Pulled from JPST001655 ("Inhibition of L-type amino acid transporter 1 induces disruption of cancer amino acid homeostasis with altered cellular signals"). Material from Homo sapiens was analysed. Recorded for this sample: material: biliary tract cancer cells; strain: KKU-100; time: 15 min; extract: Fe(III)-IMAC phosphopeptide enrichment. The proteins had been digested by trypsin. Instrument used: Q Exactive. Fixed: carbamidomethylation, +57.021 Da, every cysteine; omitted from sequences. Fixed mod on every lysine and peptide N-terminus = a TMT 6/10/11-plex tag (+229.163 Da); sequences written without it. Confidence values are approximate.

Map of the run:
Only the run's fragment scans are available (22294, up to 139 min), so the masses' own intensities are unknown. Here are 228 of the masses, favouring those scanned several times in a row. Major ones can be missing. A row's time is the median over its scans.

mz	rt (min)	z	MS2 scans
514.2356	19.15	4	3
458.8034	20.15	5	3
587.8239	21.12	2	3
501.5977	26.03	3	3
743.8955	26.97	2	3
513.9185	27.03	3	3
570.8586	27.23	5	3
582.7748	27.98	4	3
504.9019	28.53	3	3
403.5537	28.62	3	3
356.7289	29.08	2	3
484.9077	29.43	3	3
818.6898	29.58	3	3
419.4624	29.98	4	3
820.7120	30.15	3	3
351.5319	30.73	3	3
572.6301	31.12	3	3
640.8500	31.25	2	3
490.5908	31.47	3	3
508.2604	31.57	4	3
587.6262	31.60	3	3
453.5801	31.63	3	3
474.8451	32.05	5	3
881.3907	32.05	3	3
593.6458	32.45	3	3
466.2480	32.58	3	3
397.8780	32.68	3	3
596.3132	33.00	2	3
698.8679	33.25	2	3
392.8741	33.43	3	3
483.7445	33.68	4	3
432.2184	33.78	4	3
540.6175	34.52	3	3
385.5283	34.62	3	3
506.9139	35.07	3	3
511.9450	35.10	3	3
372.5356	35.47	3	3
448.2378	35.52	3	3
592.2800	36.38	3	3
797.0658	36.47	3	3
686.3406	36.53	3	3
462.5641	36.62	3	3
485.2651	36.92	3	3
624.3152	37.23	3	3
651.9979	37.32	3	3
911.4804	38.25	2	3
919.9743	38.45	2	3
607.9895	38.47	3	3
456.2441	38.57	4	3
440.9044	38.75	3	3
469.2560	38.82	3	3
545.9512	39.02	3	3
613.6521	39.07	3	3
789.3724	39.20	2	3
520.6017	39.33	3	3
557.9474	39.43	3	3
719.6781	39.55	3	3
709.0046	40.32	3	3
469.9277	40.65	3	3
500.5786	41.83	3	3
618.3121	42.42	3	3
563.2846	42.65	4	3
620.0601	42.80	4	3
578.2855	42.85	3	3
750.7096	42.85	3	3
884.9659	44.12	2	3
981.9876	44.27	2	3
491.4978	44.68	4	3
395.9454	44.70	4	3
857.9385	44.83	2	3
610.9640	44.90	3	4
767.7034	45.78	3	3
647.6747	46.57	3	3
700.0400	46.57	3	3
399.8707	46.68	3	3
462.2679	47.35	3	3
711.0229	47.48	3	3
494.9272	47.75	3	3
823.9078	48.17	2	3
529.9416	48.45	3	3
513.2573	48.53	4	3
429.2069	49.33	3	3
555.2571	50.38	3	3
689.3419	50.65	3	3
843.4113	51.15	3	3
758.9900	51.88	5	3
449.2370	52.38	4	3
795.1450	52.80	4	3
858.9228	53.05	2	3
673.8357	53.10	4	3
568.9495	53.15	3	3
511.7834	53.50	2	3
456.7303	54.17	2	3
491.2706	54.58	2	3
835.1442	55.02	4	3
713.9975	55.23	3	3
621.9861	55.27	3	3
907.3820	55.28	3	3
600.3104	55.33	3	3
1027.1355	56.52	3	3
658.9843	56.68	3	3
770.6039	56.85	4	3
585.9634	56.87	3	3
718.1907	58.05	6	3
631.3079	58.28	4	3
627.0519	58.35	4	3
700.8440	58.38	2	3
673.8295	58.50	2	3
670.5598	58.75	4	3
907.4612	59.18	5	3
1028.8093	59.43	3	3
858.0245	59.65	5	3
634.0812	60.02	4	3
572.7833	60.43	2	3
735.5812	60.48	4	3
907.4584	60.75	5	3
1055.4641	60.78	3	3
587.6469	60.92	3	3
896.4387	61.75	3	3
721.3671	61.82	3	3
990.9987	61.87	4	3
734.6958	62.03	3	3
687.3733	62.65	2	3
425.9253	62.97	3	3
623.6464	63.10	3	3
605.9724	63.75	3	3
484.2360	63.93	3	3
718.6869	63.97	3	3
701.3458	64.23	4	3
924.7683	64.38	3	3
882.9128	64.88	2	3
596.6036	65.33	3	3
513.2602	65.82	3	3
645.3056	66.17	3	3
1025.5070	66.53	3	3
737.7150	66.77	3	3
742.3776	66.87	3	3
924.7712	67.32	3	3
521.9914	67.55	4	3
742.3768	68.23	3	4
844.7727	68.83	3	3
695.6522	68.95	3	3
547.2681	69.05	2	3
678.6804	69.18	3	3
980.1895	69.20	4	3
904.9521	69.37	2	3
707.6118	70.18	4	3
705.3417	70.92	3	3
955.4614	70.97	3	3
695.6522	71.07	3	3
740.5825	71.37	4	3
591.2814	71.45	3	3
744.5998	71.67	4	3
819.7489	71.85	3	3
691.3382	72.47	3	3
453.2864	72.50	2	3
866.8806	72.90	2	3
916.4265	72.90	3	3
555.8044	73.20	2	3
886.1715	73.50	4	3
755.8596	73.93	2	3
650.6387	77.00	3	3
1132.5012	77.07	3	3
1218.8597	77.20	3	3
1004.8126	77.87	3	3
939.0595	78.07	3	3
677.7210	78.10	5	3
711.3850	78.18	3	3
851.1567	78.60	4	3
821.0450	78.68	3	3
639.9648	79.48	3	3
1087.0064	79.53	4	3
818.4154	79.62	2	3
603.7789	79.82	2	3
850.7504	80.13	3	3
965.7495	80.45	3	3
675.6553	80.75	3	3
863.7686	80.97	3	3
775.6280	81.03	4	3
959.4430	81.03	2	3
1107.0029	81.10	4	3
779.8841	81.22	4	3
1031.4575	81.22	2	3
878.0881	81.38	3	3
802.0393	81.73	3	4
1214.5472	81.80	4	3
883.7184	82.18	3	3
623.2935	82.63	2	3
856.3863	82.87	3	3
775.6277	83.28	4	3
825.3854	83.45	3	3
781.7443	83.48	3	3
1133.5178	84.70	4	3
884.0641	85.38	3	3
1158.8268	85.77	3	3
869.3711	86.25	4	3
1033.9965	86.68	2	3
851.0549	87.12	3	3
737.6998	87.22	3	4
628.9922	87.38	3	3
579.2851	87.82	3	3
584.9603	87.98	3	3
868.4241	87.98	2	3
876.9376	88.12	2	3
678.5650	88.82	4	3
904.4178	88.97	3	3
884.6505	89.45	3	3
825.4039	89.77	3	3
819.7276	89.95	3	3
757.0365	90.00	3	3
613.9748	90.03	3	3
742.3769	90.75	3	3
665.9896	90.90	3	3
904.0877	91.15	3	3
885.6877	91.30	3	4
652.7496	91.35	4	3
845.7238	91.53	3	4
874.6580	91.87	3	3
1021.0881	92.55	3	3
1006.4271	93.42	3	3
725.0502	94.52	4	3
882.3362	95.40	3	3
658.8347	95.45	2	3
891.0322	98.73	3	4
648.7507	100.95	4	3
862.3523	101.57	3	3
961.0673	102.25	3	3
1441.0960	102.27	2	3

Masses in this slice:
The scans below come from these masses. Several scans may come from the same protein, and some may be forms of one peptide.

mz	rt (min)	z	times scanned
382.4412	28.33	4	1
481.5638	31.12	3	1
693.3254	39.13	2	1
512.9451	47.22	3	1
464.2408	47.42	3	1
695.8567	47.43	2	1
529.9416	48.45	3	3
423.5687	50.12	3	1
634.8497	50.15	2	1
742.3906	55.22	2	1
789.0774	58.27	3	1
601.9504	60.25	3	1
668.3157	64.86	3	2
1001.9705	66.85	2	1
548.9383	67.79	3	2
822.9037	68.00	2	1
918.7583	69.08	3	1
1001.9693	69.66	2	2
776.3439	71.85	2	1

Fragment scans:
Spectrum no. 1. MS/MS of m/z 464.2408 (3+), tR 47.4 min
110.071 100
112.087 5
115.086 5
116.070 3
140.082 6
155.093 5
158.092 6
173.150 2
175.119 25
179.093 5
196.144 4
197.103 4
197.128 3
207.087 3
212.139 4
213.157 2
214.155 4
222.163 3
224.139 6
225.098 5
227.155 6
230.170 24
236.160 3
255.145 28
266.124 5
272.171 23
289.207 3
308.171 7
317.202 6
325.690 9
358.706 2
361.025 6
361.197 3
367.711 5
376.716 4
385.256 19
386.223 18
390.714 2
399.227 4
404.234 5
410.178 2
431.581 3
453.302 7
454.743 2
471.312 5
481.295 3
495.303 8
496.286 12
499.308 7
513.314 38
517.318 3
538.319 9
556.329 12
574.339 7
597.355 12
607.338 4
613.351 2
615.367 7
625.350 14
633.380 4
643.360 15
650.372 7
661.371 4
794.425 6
Peak labels: 175.119 [y1+] | 272.171 [y2+] | 385.256 [y3+] | 513.314 [y4+] | 650.372 [y5+] | 325.690 [y5++] | 317.202 [b1+] | 404.234 [b2+] | 517.318 [b3+] | 574.339 [b4+] | 158.092 [y1-NH3+] | 255.145 [y2-NH3+] | 495.303 [y4-H2O+] | 496.286 [y4-NH3+] | 386.223 [b2-H2O+] | 499.308 [b3-H2O+] | 556.329 [b4-H2O+] | 643.360 [b5-H3PO4+] | 390.714 [b6-H3PO4++] | 454.743 [b7-H3PO4++] | 289.207 [a1+] | 431.581 [precursor-H3PO4+++] | 266.124 [internal HQ] | 110.071 [imm H] | 112.087 [imm R-NH3] | 230.170 [whole tag]
Best candidate: SSLGS[+79.9663]HQLPR 70%; or SS[+79.9663]LGSHQLPR 25%
Same sequence; the site is what is uncertain.
From: BAG family molecular chaperone regulator 3 (BAG3, O95817)

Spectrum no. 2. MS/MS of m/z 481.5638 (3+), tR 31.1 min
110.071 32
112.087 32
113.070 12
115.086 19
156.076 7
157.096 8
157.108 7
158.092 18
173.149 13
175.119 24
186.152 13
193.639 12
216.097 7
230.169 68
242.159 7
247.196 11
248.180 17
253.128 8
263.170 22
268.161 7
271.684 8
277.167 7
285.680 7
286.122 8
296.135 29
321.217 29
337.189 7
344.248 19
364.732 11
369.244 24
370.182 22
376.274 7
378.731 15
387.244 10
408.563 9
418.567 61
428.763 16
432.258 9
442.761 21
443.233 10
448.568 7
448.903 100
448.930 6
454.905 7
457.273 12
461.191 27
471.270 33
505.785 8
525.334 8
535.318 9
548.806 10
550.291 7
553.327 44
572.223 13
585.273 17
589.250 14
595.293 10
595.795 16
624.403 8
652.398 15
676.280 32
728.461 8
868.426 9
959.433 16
Peak labels: 175.119 [y1+] | 193.639 [b1++] | 285.680 [b3++] | 378.731 [b5++] | 442.761 [b6++] | 471.270 [b7++] | 157.108 [y1-H2O+] | 158.092 [y1-NH3+] | 461.191 [y4-H3PO4+] | 589.250 [y5-H3PO4+] | 676.280 [y6-H3PO4+] | 959.433 [y9-H3PO4+] | 553.327 [b3-NH3+] | 277.167 [b3-NH3++] | 652.398 [b4-NH3+] | 448.903 [precursor-H3PO4+++] | 112.087 [imm R-NH3] | 230.169 [whole tag]
Best candidate: RPSVSQGCS[+79.9663]R 99%
From: CLIP-associating protein 2 (CLASP2, O75122)

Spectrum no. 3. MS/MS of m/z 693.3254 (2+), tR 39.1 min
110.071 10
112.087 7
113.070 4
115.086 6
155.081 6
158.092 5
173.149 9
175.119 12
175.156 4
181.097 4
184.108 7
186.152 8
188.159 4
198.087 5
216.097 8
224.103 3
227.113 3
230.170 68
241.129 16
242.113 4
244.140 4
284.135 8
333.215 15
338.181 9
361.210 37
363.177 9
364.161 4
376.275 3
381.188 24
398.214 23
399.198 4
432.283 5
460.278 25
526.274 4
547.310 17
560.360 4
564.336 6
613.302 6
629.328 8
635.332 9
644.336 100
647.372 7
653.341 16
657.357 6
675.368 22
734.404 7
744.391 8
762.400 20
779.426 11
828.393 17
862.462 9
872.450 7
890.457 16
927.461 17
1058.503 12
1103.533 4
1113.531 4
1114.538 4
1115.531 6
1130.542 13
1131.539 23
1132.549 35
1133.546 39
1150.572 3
Peak labels: 175.119 [y1+] | 361.210 [b1+] | 460.278 [b2+] | 547.310 [b3+] | 675.368 [b4+] | 762.400 [b5+] | 890.457 [b6+] | 158.092 [y1-NH3+] | 244.140 [y2-H3PO4+] | 398.214 [y4-H3PO4+] | 526.274 [y5-H3PO4+] | 613.302 [y6-H3PO4+] | 828.393 [y8-H3PO4+] | 927.461 [y9-H3PO4+] | 657.357 [b4-H2O+] | 744.391 [b5-H2O+] | 872.450 [b6-H2O+] | 333.215 [a1+] | 432.283 [a2+] | 647.372 [a4+] | 734.404 [a5+] | 862.462 [a6+] | 644.336 [precursor-H3PO4++] | 155.081 [internal PG] | 198.087 [internal SQ-H2O] | 216.097 [internal SQ] | 112.087 [imm R-NH3] | 230.170 [whole tag]
Best candidate: MVSQSQPGS[+79.9663]R 99%
From: CLIP-associating protein 2 (CLASP2, O75122)

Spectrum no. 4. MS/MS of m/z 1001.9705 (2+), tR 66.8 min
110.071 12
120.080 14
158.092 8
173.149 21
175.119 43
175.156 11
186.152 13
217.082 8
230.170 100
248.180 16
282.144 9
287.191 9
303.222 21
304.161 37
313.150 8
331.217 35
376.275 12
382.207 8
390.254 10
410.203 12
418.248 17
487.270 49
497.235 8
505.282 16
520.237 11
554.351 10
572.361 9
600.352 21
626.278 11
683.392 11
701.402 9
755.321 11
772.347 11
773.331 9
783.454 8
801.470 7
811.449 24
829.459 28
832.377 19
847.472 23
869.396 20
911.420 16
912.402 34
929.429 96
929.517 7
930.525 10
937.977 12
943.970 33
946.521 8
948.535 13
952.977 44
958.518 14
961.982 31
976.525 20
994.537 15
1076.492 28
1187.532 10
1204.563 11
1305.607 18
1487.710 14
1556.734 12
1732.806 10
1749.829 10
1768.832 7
Peak labels: 175.119 [y1+] | 304.161 [y2+] | 520.237 [y4+] | 832.377 [y7+] | 929.429 [y8+] | 1076.492 [y9+] | 1204.563 [y10+] | 1305.607 [y11+] | 331.217 [b1+] | 418.248 [b2+] | 158.092 [y1-NH3+] | 911.420 [y8-H2O+] | 912.402 [y8-NH3+] | 1187.532 [y10-NH3+] | 1487.710 [y13-H3PO4+] | 487.270 [b3-H3PO4+] | 600.352 [b4-H3PO4+] | 701.402 [b5-H3PO4+] | 829.459 [b6-H3PO4+] | 976.525 [b7-H3PO4+] | 303.222 [a1+] | 390.254 [a2+] | 952.977 [precursor-H3PO4++] | 217.082 [internal SE] | 282.144 [internal PPS] | 313.150 [internal PSQ] | 410.203 [internal PPSQ] | 497.235 [internal PPSQS] | 626.278 [internal PPSQSE] | 120.080 [imm F] | 230.170 [whole tag]
Best candidate: TSS[+79.9663]LTQFPPSQSEER 65%; or TSSLT[+79.9663]QFPPSQSEER 30%
Same sequence; the site is what is uncertain.
From: Ran-binding protein 3 (RANBP3, Q9H6Z4)

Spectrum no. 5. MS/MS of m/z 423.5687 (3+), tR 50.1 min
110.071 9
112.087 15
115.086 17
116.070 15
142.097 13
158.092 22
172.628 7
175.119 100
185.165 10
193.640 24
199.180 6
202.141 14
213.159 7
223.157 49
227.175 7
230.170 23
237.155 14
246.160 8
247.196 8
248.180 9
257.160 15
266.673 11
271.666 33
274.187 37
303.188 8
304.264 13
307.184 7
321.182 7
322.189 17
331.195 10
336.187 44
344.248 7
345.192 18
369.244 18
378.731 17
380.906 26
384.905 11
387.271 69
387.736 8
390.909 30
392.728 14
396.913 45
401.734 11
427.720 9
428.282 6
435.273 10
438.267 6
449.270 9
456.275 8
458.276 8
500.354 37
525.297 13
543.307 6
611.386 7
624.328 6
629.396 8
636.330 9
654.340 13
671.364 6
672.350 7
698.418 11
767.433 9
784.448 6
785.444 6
Peak labels: 175.119 [y1+] | 274.187 [y2+] | 387.271 [y3+] | 500.354 [y4+] | 629.396 [y5+] | 193.640 [b1++] | 237.155 [b2++] | 158.092 [y1-NH3+] | 257.160 [y2-NH3+] | 611.386 [y5-H2O+] | 698.418 [y6-H3PO4+] | 785.444 [y7-H3PO4+] | 456.275 [b2-NH3+] | 271.666 [b3-H3PO4++] | 671.364 [b4-H3PO4+] | 336.187 [b4-H3PO4++] | 784.448 [b5-H3PO4+] | 392.728 [b5-H3PO4++] | 449.270 [b6-H3PO4++] | 390.909 [precursor-H3PO4+++] | 185.165 [internal LV-CO] | 199.180 [internal LL-CO] | 213.159 [internal LV] | 227.175 [internal LL] | 112.087 [imm R-NH3] | 230.170 [whole tag]
Best candidate: RSS[+79.9663]ELLVR 98%
From: Kinesin light chain 4 (KLC4, Q9NSK0)

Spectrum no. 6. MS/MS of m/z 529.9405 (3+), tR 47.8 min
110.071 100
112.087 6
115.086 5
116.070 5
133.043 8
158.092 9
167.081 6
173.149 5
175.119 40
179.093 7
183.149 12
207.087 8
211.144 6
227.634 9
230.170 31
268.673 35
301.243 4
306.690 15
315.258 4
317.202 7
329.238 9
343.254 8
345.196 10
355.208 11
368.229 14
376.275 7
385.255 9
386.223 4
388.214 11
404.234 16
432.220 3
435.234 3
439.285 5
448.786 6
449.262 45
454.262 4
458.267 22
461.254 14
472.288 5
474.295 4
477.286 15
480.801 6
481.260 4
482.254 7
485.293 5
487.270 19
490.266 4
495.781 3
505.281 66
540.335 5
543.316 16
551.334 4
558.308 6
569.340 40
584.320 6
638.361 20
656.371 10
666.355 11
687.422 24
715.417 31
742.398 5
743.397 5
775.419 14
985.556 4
Peak labels: 175.119 [y1+] | 385.255 [y3+] | 472.288 [y4+] | 569.340 [y5+] | 317.202 [b1+] | 404.234 [b2+] | 505.281 [b3+] | 715.417 [b5+] | 158.092 [y1-NH3+] | 368.229 [y3-NH3+] | 551.334 [y5-H2O+] | 638.361 [y6-H3PO4+] | 775.419 [y7-H3PO4+] | 388.214 [y7-H3PO4++] | 985.556 [y9-H3PO4+] | 386.223 [b2-H2O+] | 487.270 [b3-H2O+] | 584.320 [b4-H2O+] | 461.254 [b7-H3PO4++] | 477.286 [a3+] | 687.422 [a5+] | 183.149 [internal PL-CO] | 211.144 [internal PL] | 110.071 [imm H] | 112.087 [imm R-NH3] | 230.170 [whole tag]
Best candidate: SSTPLHS[+79.9663]PSPIR 99%
From: BAG family molecular chaperone regulator 3 (BAG3, O95817)

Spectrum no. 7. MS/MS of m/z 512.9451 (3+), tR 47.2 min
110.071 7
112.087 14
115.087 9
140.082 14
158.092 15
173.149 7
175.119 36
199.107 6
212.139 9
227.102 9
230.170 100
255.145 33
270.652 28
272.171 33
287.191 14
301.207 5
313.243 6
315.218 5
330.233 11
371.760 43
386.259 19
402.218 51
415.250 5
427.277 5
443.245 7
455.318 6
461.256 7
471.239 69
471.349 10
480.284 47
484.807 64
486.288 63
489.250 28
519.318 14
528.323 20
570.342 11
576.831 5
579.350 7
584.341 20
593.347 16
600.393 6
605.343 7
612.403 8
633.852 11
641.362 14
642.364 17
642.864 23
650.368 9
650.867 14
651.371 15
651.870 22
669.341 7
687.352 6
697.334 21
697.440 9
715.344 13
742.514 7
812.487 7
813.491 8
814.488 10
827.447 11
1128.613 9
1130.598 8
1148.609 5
Peak labels: 175.119 [y1+] | 272.171 [y2+] | 315.218 [y3++] | 742.514 [y4+] | 371.760 [y4++] | 484.807 [y6++] | 287.191 [b1+] | 402.218 [b2+] | 158.092 [y1-NH3+] | 255.145 [y2-NH3+] | 612.403 [y3-NH3+] | 427.277 [y5-H2O++] | 519.318 [y7-H3PO4++] | 576.831 [y8-H3PO4++] | 471.239 [b3-H3PO4+] | 697.334 [b5-H3PO4+] | 584.341 [b7-H3PO4++] | 480.284 [precursor-H3PO4+++] | 199.107 [internal PE-CO] | 227.102 [internal PE] | 455.318 [internal KP] | 471.349 [internal LK] | 600.393 [internal ELK] | 697.440 [internal PELK] | 112.087 [imm R-NH3] | 230.170 [whole tag]
Best candidate: GDS[+79.9663]PELKPR 99%
From: Disabled homolog 2-interacting protein (DAB2IP, Q5VWQ8)

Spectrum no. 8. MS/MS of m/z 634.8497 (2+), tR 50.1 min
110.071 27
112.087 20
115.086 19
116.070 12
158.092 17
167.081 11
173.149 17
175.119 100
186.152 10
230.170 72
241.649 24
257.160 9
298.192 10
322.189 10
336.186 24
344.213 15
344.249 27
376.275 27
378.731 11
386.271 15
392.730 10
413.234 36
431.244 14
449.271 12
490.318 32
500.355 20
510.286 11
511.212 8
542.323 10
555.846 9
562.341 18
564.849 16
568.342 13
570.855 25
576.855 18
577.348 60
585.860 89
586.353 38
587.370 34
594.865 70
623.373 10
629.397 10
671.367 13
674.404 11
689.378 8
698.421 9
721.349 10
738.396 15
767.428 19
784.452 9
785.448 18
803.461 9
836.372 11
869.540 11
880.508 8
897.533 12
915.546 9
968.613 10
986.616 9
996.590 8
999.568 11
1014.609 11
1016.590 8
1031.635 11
Same neutral mass as scan 5, at another charge and at about the same time. The peaks in common include that scan's y1+, y4+ and y5+.
Peak labels: 175.119 [y1+] | 500.355 [y4+] | 629.397 [y5+] | 386.271 [b1+] | 158.092 [y1-NH3+] | 257.160 [y2-NH3+] | 698.421 [y6-H3PO4+] | 785.448 [y7-H3PO4+] | 542.323 [b3-H3PO4+] | 671.367 [b4-H3PO4+] | 336.186 [b4-H3PO4++] | 784.452 [b5-H3PO4+] | 392.730 [b5-H3PO4++] | 897.533 [b6-H3PO4+] | 449.271 [b6-H3PO4++] | 996.590 [b7-H3PO4+] | 585.860 [precursor-H3PO4++] | 112.087 [imm R-NH3] | 230.170 [whole tag]
Best candidate: RSS[+79.9663]ELLVR 90%; or RS[+79.9663]SELLVR 10%
Same sequence; the site is what is uncertain.
From: Kinesin light chain 4 (KLC4, Q9NSK0)

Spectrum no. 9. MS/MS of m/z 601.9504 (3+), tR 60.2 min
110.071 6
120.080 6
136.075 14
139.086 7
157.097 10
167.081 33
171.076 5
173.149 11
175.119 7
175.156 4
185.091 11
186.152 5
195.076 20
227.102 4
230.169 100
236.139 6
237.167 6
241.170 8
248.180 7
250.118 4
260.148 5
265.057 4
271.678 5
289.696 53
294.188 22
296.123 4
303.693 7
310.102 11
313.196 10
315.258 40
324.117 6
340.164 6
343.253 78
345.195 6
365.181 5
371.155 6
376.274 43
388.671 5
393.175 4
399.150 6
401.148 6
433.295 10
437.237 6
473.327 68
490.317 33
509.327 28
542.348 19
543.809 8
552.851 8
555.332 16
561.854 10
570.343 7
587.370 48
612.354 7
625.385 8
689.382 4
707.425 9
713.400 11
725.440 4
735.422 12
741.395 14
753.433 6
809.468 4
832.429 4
Peak labels: 376.274 [y1+] | 473.327 [y2+] | 237.167 [y2++] | 343.253 [b1+] | 542.348 [y3-H3PO4+] | 271.678 [y3-H3PO4++] | 689.382 [y4-H3PO4+] | 345.195 [y4-H3PO4++] | 437.237 [y6-H3PO4++] | 509.327 [b3-H3PO4+] | 735.422 [b5-H3PO4+] | 315.258 [a1+] | 230.169 [whole tag]
Best candidate: LPS[+79.9663]PEPSM[+15.9949]S[+79.9663]PK 95%
From: Centriolar coiled-coil protein of 110 kDa (CCP110, O43303)

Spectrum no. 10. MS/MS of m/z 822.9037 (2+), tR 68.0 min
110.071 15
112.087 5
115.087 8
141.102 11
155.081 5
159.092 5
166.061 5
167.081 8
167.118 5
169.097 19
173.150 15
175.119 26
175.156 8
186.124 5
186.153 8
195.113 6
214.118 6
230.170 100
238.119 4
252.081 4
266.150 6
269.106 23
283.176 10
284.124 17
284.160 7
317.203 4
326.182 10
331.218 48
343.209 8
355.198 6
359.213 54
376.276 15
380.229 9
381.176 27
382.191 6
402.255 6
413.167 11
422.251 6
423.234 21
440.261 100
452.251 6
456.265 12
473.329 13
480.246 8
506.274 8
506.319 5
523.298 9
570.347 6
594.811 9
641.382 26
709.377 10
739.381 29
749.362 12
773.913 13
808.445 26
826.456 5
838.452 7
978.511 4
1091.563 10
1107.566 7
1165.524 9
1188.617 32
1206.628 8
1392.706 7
Peak labels: 175.119 [y1+] | 343.209 [y3+] | 440.261 [y4+] | 359.213 [b1+] | 456.265 [b2+] | 739.381 [b5+] | 838.452 [b6+] | 326.182 [y3-NH3+] | 422.251 [y4-H2O+] | 423.234 [y4-NH3+] | 523.298 [y5-H3PO4+] | 709.377 [y6-H3PO4+] | 808.445 [y7-H3PO4+] | 1091.563 [y10-H3PO4+] | 1188.617 [y11-H3PO4+] | 594.811 [y11-H3PO4++] | 1107.566 [b8-H3PO4+] | 331.218 [a1+] | 773.913 [precursor-H3PO4++] | 141.102 [internal PA-CO] | 167.118 [internal PP-CO] | 169.097 [internal PA] | 195.113 [internal PP] | 266.150 [internal PPA] | 284.124 [internal PAD] | 381.176 [internal PPAD] | 480.246 [internal PPADV] | 112.087 [imm R-NH3] | 159.092 [imm W] | 230.170 [whole tag]
Best candidate: EPPADVWT[+79.9663]PPAR 99%
From: E3 ubiquitin/ISG15 ligase TRIM25 (TRIM25, Q14258)

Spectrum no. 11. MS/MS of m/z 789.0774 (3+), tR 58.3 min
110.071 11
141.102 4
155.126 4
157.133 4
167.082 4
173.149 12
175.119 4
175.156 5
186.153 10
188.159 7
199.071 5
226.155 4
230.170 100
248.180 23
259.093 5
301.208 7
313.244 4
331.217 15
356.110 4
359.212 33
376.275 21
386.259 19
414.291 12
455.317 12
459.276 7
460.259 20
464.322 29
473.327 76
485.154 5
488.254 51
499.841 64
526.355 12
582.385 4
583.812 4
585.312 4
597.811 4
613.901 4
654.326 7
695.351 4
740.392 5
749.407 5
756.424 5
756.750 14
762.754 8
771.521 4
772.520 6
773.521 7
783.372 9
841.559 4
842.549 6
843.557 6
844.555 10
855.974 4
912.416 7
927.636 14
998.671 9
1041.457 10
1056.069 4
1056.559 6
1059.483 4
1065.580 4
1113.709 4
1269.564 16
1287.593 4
Peak labels: 376.275 [y1+] | 473.327 [y2+] | 927.636 [y4+] | 464.322 [y4++] | 998.671 [y5+] | 499.841 [y5++] | 1113.709 [y6+] | 613.901 [y7++] | 359.212 [b1+] | 488.254 [b2+] | 585.312 [b3+] | 455.317 [y2-H2O+] | 654.326 [b4-H3PO4+] | 783.372 [b5-H3PO4+] | 912.416 [b6-H3PO4+] | 1041.457 [b7-H3PO4+] | 1269.564 [b9-H3PO4+] | 331.217 [a1+] | 460.259 [a2+] | 259.093 [internal EE] | 526.355 [internal APK] | 230.170 [whole tag]
Best candidate: EEPS[+79.9663]EEEIDAPKPK 99%
From: Nucleolar RNA helicase 2 (DDX21, Q9NR30)

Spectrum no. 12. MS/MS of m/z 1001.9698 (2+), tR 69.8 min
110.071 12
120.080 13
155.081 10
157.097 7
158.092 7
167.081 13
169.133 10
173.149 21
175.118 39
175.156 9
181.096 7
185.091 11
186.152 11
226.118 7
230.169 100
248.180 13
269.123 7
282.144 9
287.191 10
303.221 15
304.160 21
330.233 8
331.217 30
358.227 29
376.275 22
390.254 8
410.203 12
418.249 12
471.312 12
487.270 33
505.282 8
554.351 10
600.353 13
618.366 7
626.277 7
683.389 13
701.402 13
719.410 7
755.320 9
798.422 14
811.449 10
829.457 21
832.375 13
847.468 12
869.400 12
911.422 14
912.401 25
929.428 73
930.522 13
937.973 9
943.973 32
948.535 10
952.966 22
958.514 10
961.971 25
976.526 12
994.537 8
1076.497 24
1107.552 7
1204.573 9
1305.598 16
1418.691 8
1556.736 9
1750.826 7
Peak labels: 175.118 [y1+] | 304.160 [y2+] | 832.375 [y7+] | 929.428 [y8+] | 1076.497 [y9+] | 331.217 [b1+] | 418.249 [b2+] | 505.282 [b3+] | 618.366 [b4+] | 158.092 [y1-NH3+] | 911.422 [y8-H2O+] | 912.401 [y8-NH3+] | 487.270 [b3-H2O+] | 600.353 [b4-H2O+] | 701.402 [b5-H3PO4+] | 829.457 [b6-H3PO4+] | 976.526 [b7-H3PO4+] | 303.221 [a1+] | 390.254 [a2+] | 157.097 [internal PS-CO] | 167.081 [internal PS-H2O] | 185.091 [internal PS] | 282.144 [internal PPS] | 410.203 [internal PPSQ] | 626.277 [internal PPSQSE] | 120.080 [imm F] | 230.169 [whole tag]
Best candidate: TSSLT[+79.9663]QFPPSQSEER 60%; or TSS[+79.9663]LTQFPPSQSEER 35%
Same sequence; the site is what is uncertain.
From: Ran-binding protein 3 (RANBP3, Q9H6Z4)

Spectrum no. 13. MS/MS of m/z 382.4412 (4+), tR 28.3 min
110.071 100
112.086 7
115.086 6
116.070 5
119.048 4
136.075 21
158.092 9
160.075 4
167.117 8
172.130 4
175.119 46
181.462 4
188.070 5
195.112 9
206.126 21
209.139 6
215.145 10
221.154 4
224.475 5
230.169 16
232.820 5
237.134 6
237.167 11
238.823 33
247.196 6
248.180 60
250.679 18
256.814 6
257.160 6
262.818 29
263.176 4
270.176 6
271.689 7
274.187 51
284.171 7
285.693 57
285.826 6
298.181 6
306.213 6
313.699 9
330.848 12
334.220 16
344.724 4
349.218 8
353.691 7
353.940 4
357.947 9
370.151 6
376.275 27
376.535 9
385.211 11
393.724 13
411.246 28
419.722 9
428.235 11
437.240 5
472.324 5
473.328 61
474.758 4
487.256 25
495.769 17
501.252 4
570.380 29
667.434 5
Peak labels: 175.119 [y1+] | 274.187 [y2+] | 411.246 [y3+] | 206.126 [y3++] | 271.689 [b2++] | 181.462 [b2+++] | 224.475 [b3+++] | 393.724 [b4++] | 262.818 [b4+++] | 158.092 [y1-NH3+] | 257.160 [y2-NH3+] | 263.176 [b2-NH3++] | 385.211 [b4-NH3++] | 428.235 [b5-H3PO4++] | 357.947 [precursor-H3PO4++++] | 110.071 [imm H] | 112.086 [imm R-NH3] | 136.075 [imm Y] | 230.169 [whole tag]
Best candidate: RREDS[+79.9663]YHVR 65%; or RREDSY[+79.9663]HVR 35%
Same sequence; the site is what is uncertain.
From: Dual specificity protein kinase CLK2 (CLK2, P49760)

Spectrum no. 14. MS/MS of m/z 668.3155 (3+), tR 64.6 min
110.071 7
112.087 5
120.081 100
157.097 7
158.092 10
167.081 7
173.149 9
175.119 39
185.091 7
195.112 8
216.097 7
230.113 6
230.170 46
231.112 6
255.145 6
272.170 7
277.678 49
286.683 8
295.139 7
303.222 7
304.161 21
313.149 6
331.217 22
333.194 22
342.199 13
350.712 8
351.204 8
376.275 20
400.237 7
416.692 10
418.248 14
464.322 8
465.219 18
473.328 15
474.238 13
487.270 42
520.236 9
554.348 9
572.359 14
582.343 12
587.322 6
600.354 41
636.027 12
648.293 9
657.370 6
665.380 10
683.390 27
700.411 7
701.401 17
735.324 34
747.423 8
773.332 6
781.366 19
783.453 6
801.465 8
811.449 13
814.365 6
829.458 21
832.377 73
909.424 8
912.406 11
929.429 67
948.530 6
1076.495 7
Peak labels: 175.119 [y1+] | 304.161 [y2+] | 520.236 [y4+] | 648.293 [y5+] | 735.324 [y6+] | 832.377 [y7+] | 416.692 [y7++] | 929.429 [y8+] | 465.219 [y8++] | 1076.495 [y9+] | 331.217 [b1+] | 418.248 [b2+] | 158.092 [y1-NH3+] | 814.365 [y7-H2O+] | 912.406 [y8-NH3+] | 400.237 [b2-H2O+] | 487.270 [b3-H3PO4+] | 600.354 [b4-H3PO4+] | 701.401 [b5-H3PO4+] | 781.366 [b5-H2O+] | 829.458 [b6-H3PO4+] | 909.424 [b6-H2O+] | 303.222 [a1+] | 157.097 [internal PS-CO] | 167.081 [internal PS-H2O] | 185.091 [internal PS] | 195.112 [internal PP] | 216.097 [internal SQ] | 230.113 [internal TQ] | 295.139 [internal PSQ-H2O] | 313.149 [internal PSQ] | 112.087 [imm R-NH3] | 120.081 [imm F] | 230.170 [whole tag]
Best candidate: TSS[+79.9663]LTQFPPSQSEER 95%
From: Ran-binding protein 3 (RANBP3, Q9H6Z4)

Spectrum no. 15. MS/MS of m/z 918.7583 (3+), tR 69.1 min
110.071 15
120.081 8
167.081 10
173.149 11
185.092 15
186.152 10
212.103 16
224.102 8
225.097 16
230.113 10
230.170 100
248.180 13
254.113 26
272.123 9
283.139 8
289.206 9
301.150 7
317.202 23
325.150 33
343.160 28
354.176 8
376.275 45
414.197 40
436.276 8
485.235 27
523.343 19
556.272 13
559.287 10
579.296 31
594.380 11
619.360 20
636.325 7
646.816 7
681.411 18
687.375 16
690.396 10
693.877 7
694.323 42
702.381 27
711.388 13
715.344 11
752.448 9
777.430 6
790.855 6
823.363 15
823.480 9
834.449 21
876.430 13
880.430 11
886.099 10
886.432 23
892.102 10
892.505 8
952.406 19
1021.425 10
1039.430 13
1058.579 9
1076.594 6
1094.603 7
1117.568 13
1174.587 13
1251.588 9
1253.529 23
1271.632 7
Peak labels: 376.275 [y1+] | 523.343 [y2+] | 594.380 [y3+] | 681.411 [y4+] | 752.448 [y5+] | 823.480 [y6+] | 317.202 [b1+] | 579.296 [b3+] | 694.323 [b4+] | 823.363 [b5+] | 952.406 [b6+] | 1039.430 [b7+] | 1253.529 [b9+] | 790.855 [b12++] | 892.505 [y7-H3PO4+] | 1076.594 [y9-H3PO4+] | 702.381 [y12-H3PO4++] | 1021.425 [b7-H2O+] | 289.206 [a1+] | 436.276 [a2+] | 886.099 [precursor-H3PO4+++] | 212.103 [internal AAS-H2O] | 230.113 [internal AAS] | 272.123 [internal VDG] | 301.150 [internal AASA] | 120.081 [imm F] | 230.170 [whole tag] | 886.432 [precursor-H3PO4+++ 13C]
Best candidate: SFDDEESVDGNRPSS[+79.9663]AASAFK 85%; or SFDDEESVDGNRPS[+79.9663]SAASAFK 15%
Same sequence; the site is what is uncertain.
From: CLIP-associating protein 2 (CLASP2, O75122)

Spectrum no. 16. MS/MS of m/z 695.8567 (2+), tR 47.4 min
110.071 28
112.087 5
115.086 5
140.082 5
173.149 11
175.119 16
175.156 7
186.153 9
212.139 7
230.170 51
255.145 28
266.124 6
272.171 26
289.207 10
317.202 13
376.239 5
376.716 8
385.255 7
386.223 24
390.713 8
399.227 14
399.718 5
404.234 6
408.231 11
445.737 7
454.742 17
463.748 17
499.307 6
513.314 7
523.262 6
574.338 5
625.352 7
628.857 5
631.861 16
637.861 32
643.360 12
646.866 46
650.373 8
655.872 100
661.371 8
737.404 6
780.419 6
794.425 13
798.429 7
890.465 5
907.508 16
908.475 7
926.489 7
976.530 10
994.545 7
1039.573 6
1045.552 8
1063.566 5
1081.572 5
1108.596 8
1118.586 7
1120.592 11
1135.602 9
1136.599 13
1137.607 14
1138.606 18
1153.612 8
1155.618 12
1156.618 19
Peak labels: 175.119 [y1+] | 272.171 [y2+] | 385.255 [y3+] | 513.314 [y4+] | 650.373 [y5+] | 737.404 [y6+] | 794.425 [y7+] | 907.508 [y8+] | 317.202 [b1+] | 255.145 [y2-NH3+] | 976.530 [y9-H3PO4+] | 386.223 [b2-H3PO4+] | 499.307 [b3-H3PO4+] | 643.360 [b5-H3PO4+] | 780.419 [b6-H3PO4+] | 390.713 [b6-H3PO4++] | 908.475 [b7-H3PO4+] | 454.742 [b7-H3PO4++] | 289.207 [a1+] | 646.866 [precursor-H3PO4++] | 110.071 [imm H] | 112.087 [imm R-NH3] | 230.170 [whole tag]
Best candidate: SS[+79.9663]LGSHQLPR 90%; or S[+79.9663]SLGSHQLPR 5%
Same sequence; the site is what is uncertain.
From: BAG family molecular chaperone regulator 3 (BAG3, O95817)

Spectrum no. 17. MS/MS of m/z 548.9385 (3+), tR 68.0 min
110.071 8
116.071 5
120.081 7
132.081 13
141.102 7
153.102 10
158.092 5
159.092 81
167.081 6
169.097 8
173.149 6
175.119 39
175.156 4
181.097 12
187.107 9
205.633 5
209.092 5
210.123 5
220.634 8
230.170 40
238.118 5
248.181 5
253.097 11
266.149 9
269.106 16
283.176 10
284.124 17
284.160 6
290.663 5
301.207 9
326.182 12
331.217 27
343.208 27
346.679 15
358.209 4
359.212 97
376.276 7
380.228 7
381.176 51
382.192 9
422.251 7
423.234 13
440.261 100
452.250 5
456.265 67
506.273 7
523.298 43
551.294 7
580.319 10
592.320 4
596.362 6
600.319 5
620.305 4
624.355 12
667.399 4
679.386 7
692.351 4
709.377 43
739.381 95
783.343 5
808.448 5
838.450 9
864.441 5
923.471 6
Same neutral mass as scan 10, at another charge and at about the same time. Shared peaks include scan 10's b1+, b2+, b5+, b6+, y1+, y3+ and y4+.
Peak labels: 175.119 [y1+] | 343.208 [y3+] | 440.261 [y4+] | 220.634 [y4++] | 359.212 [b1+] | 456.265 [b2+] | 624.355 [b4+] | 739.381 [b5+] | 838.450 [b6+] | 158.092 [y1-NH3+] | 326.182 [y3-NH3+] | 422.251 [y4-H2O+] | 423.234 [y4-NH3+] | 523.298 [y5-H3PO4+] | 709.377 [y6-H3PO4+] | 808.448 [y7-H3PO4+] | 923.471 [y8-H3PO4+] | 331.217 [a1+] | 596.362 [a4+] | 141.102 [internal PA-CO] | 169.097 [internal PA] | 266.149 [internal PPA] | 284.124 [internal PAD] | 381.176 [internal PPAD] | 159.092 [imm W] | 230.170 [whole tag]
Best candidate: EPPADVWT[+79.9663]PPAR 99%
From: E3 ubiquitin/ISG15 ligase TRIM25 (TRIM25, Q14258)

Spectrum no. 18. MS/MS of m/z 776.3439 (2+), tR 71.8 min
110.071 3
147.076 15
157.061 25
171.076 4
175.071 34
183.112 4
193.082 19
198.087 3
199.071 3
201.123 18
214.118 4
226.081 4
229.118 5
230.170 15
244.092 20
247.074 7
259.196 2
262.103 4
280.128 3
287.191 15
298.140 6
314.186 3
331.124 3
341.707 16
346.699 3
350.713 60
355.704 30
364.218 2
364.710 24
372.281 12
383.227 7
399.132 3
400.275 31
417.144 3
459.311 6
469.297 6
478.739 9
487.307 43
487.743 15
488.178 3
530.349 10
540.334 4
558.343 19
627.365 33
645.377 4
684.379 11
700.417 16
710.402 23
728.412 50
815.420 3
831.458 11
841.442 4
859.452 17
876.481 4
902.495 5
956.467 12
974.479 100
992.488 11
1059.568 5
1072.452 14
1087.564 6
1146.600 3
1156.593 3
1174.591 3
Peak labels: 193.082 [y2+] | 287.191 [b1+] | 400.275 [b2+] | 487.307 [b3+] | 558.343 [b4+] | 645.377 [b5+] | 1072.452 [b8+] | 175.071 [y2-H2O+] | 262.103 [y3-H2O+] | 469.297 [b3-H2O+] | 540.334 [b4-H2O+] | 627.365 [b5-H2O+] | 728.412 [b6-H3PO4+] | 859.452 [b7-H3PO4+] | 974.479 [b8-H3PO4+] | 1087.564 [b9-H3PO4+] | 1174.591 [b10-H3PO4+] | 259.196 [a1+] | 372.281 [a2+] | 459.311 [a3+] | 530.349 [a4+] | 183.112 [internal LS-H2O] | 201.123 [internal LS] | 229.118 [internal DL] | 247.074 [internal MD] | 230.170 [whole tag]
Best candidate: GLSAST[+79.9663]MDLSSSS 75%; or GLSAS[+79.9663]TMDLSSSS 20%
Same sequence; the site is what is uncertain.
From: Kinesin light chain 4 (KLC4, Q9NSK0)

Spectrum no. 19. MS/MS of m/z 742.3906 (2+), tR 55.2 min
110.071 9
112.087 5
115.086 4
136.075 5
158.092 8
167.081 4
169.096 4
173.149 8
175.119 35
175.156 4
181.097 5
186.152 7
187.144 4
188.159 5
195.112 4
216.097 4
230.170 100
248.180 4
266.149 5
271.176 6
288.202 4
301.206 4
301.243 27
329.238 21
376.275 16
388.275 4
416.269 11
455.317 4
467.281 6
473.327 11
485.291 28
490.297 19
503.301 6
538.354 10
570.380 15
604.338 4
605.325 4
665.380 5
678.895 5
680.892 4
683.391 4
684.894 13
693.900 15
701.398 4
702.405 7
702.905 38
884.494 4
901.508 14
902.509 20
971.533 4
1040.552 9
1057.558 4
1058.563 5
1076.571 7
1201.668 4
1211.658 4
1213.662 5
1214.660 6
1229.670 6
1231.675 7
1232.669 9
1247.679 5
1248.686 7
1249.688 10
Peak labels: 175.119 [y1+] | 288.202 [y2+] | 490.297 [y4+] | 604.338 [y5+] | 901.508 [y8+] | 329.238 [b1+] | 416.269 [b2+] | 158.092 [y1-NH3+] | 271.176 [y2-NH3+] | 1057.558 [y10-H3PO4+] | 485.291 [b3-H3PO4+] | 683.391 [b5-H3PO4+] | 301.243 [a1+] | 388.275 [a2+] | 112.087 [imm R-NH3] | 230.170 [whole tag]
Best candidate: VSS[+79.9663]PTVNTTLR 98%
From: Kinesin light chain 4 (KLC4, Q9NSK0)

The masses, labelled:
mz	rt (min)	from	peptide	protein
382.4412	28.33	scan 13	RREDS[+79.9663]YHVR (site uncertain)	CLK2
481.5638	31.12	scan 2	RPSVSQGCS[+79.9663]R	CLASP2
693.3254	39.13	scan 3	MVSQSQPGS[+79.9663]R	CLASP2
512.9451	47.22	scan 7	GDS[+79.9663]PELKPR	DAB2IP
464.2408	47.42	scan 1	SSLGS[+79.9663]HQLPR (site uncertain)	BAG3
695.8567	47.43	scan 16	SS[+79.9663]LGSHQLPR (site uncertain)	BAG3
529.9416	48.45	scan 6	SSTPLHS[+79.9663]PSPIR	BAG3
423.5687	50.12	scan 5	RSS[+79.9663]ELLVR	KLC4
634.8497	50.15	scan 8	RSS[+79.9663]ELLVR (site uncertain)	KLC4
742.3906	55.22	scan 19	VSS[+79.9663]PTVNTTLR	KLC4
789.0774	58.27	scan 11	EEPS[+79.9663]EEEIDAPKPK	DDX21
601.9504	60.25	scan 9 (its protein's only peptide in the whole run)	LPS[+79.9663]PEPSM[+15.9949]S[+79.9663]PK	CCP110 (rests on one peptide)
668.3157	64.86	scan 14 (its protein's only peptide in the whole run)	TSS[+79.9663]LTQFPPSQSEER	RANBP3 (rests on one peptide)
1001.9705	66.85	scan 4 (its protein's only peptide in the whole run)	TSS[+79.9663]LTQFPPSQSEER (site uncertain)	RANBP3 (rests on one peptide)
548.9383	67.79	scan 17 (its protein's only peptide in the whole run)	EPPADVWT[+79.9663]PPAR	TRIM25 (rests on one peptide)
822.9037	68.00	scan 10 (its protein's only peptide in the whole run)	EPPADVWT[+79.9663]PPAR	TRIM25 (rests on one peptide)
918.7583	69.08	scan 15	SFDDEESVDGNRPSS[+79.9663]AASAFK (site uncertain)	CLASP2
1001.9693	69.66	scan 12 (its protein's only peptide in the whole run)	TSSLT[+79.9663]QFPPSQSEER (site uncertain)	RANBP3 (rests on one peptide)
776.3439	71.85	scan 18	GLSAST[+79.9663]MDLSSSS (site uncertain)	KLC4

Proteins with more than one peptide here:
- Scans 1, 6 and 16: 2 peptides of BAG family molecular chaperone regulator 3 (BAG3, O95817). These scans cover residues 194-203 and 283-294 of its 575 residues.
- Scans 2, 3 and 15: 3 peptides of CLIP-associating protein 2 (CLASP2, O75122). These scans cover residues 8-28, 451-460 and 521-530 of its 1294 residues.
- Scans 5, 8, 18 and 19: 3 peptides of Kinesin light chain 4 (KLC4, Q9NSK0). These scans cover residues 458-468, 564-571 and 607-619 of its 619 residues.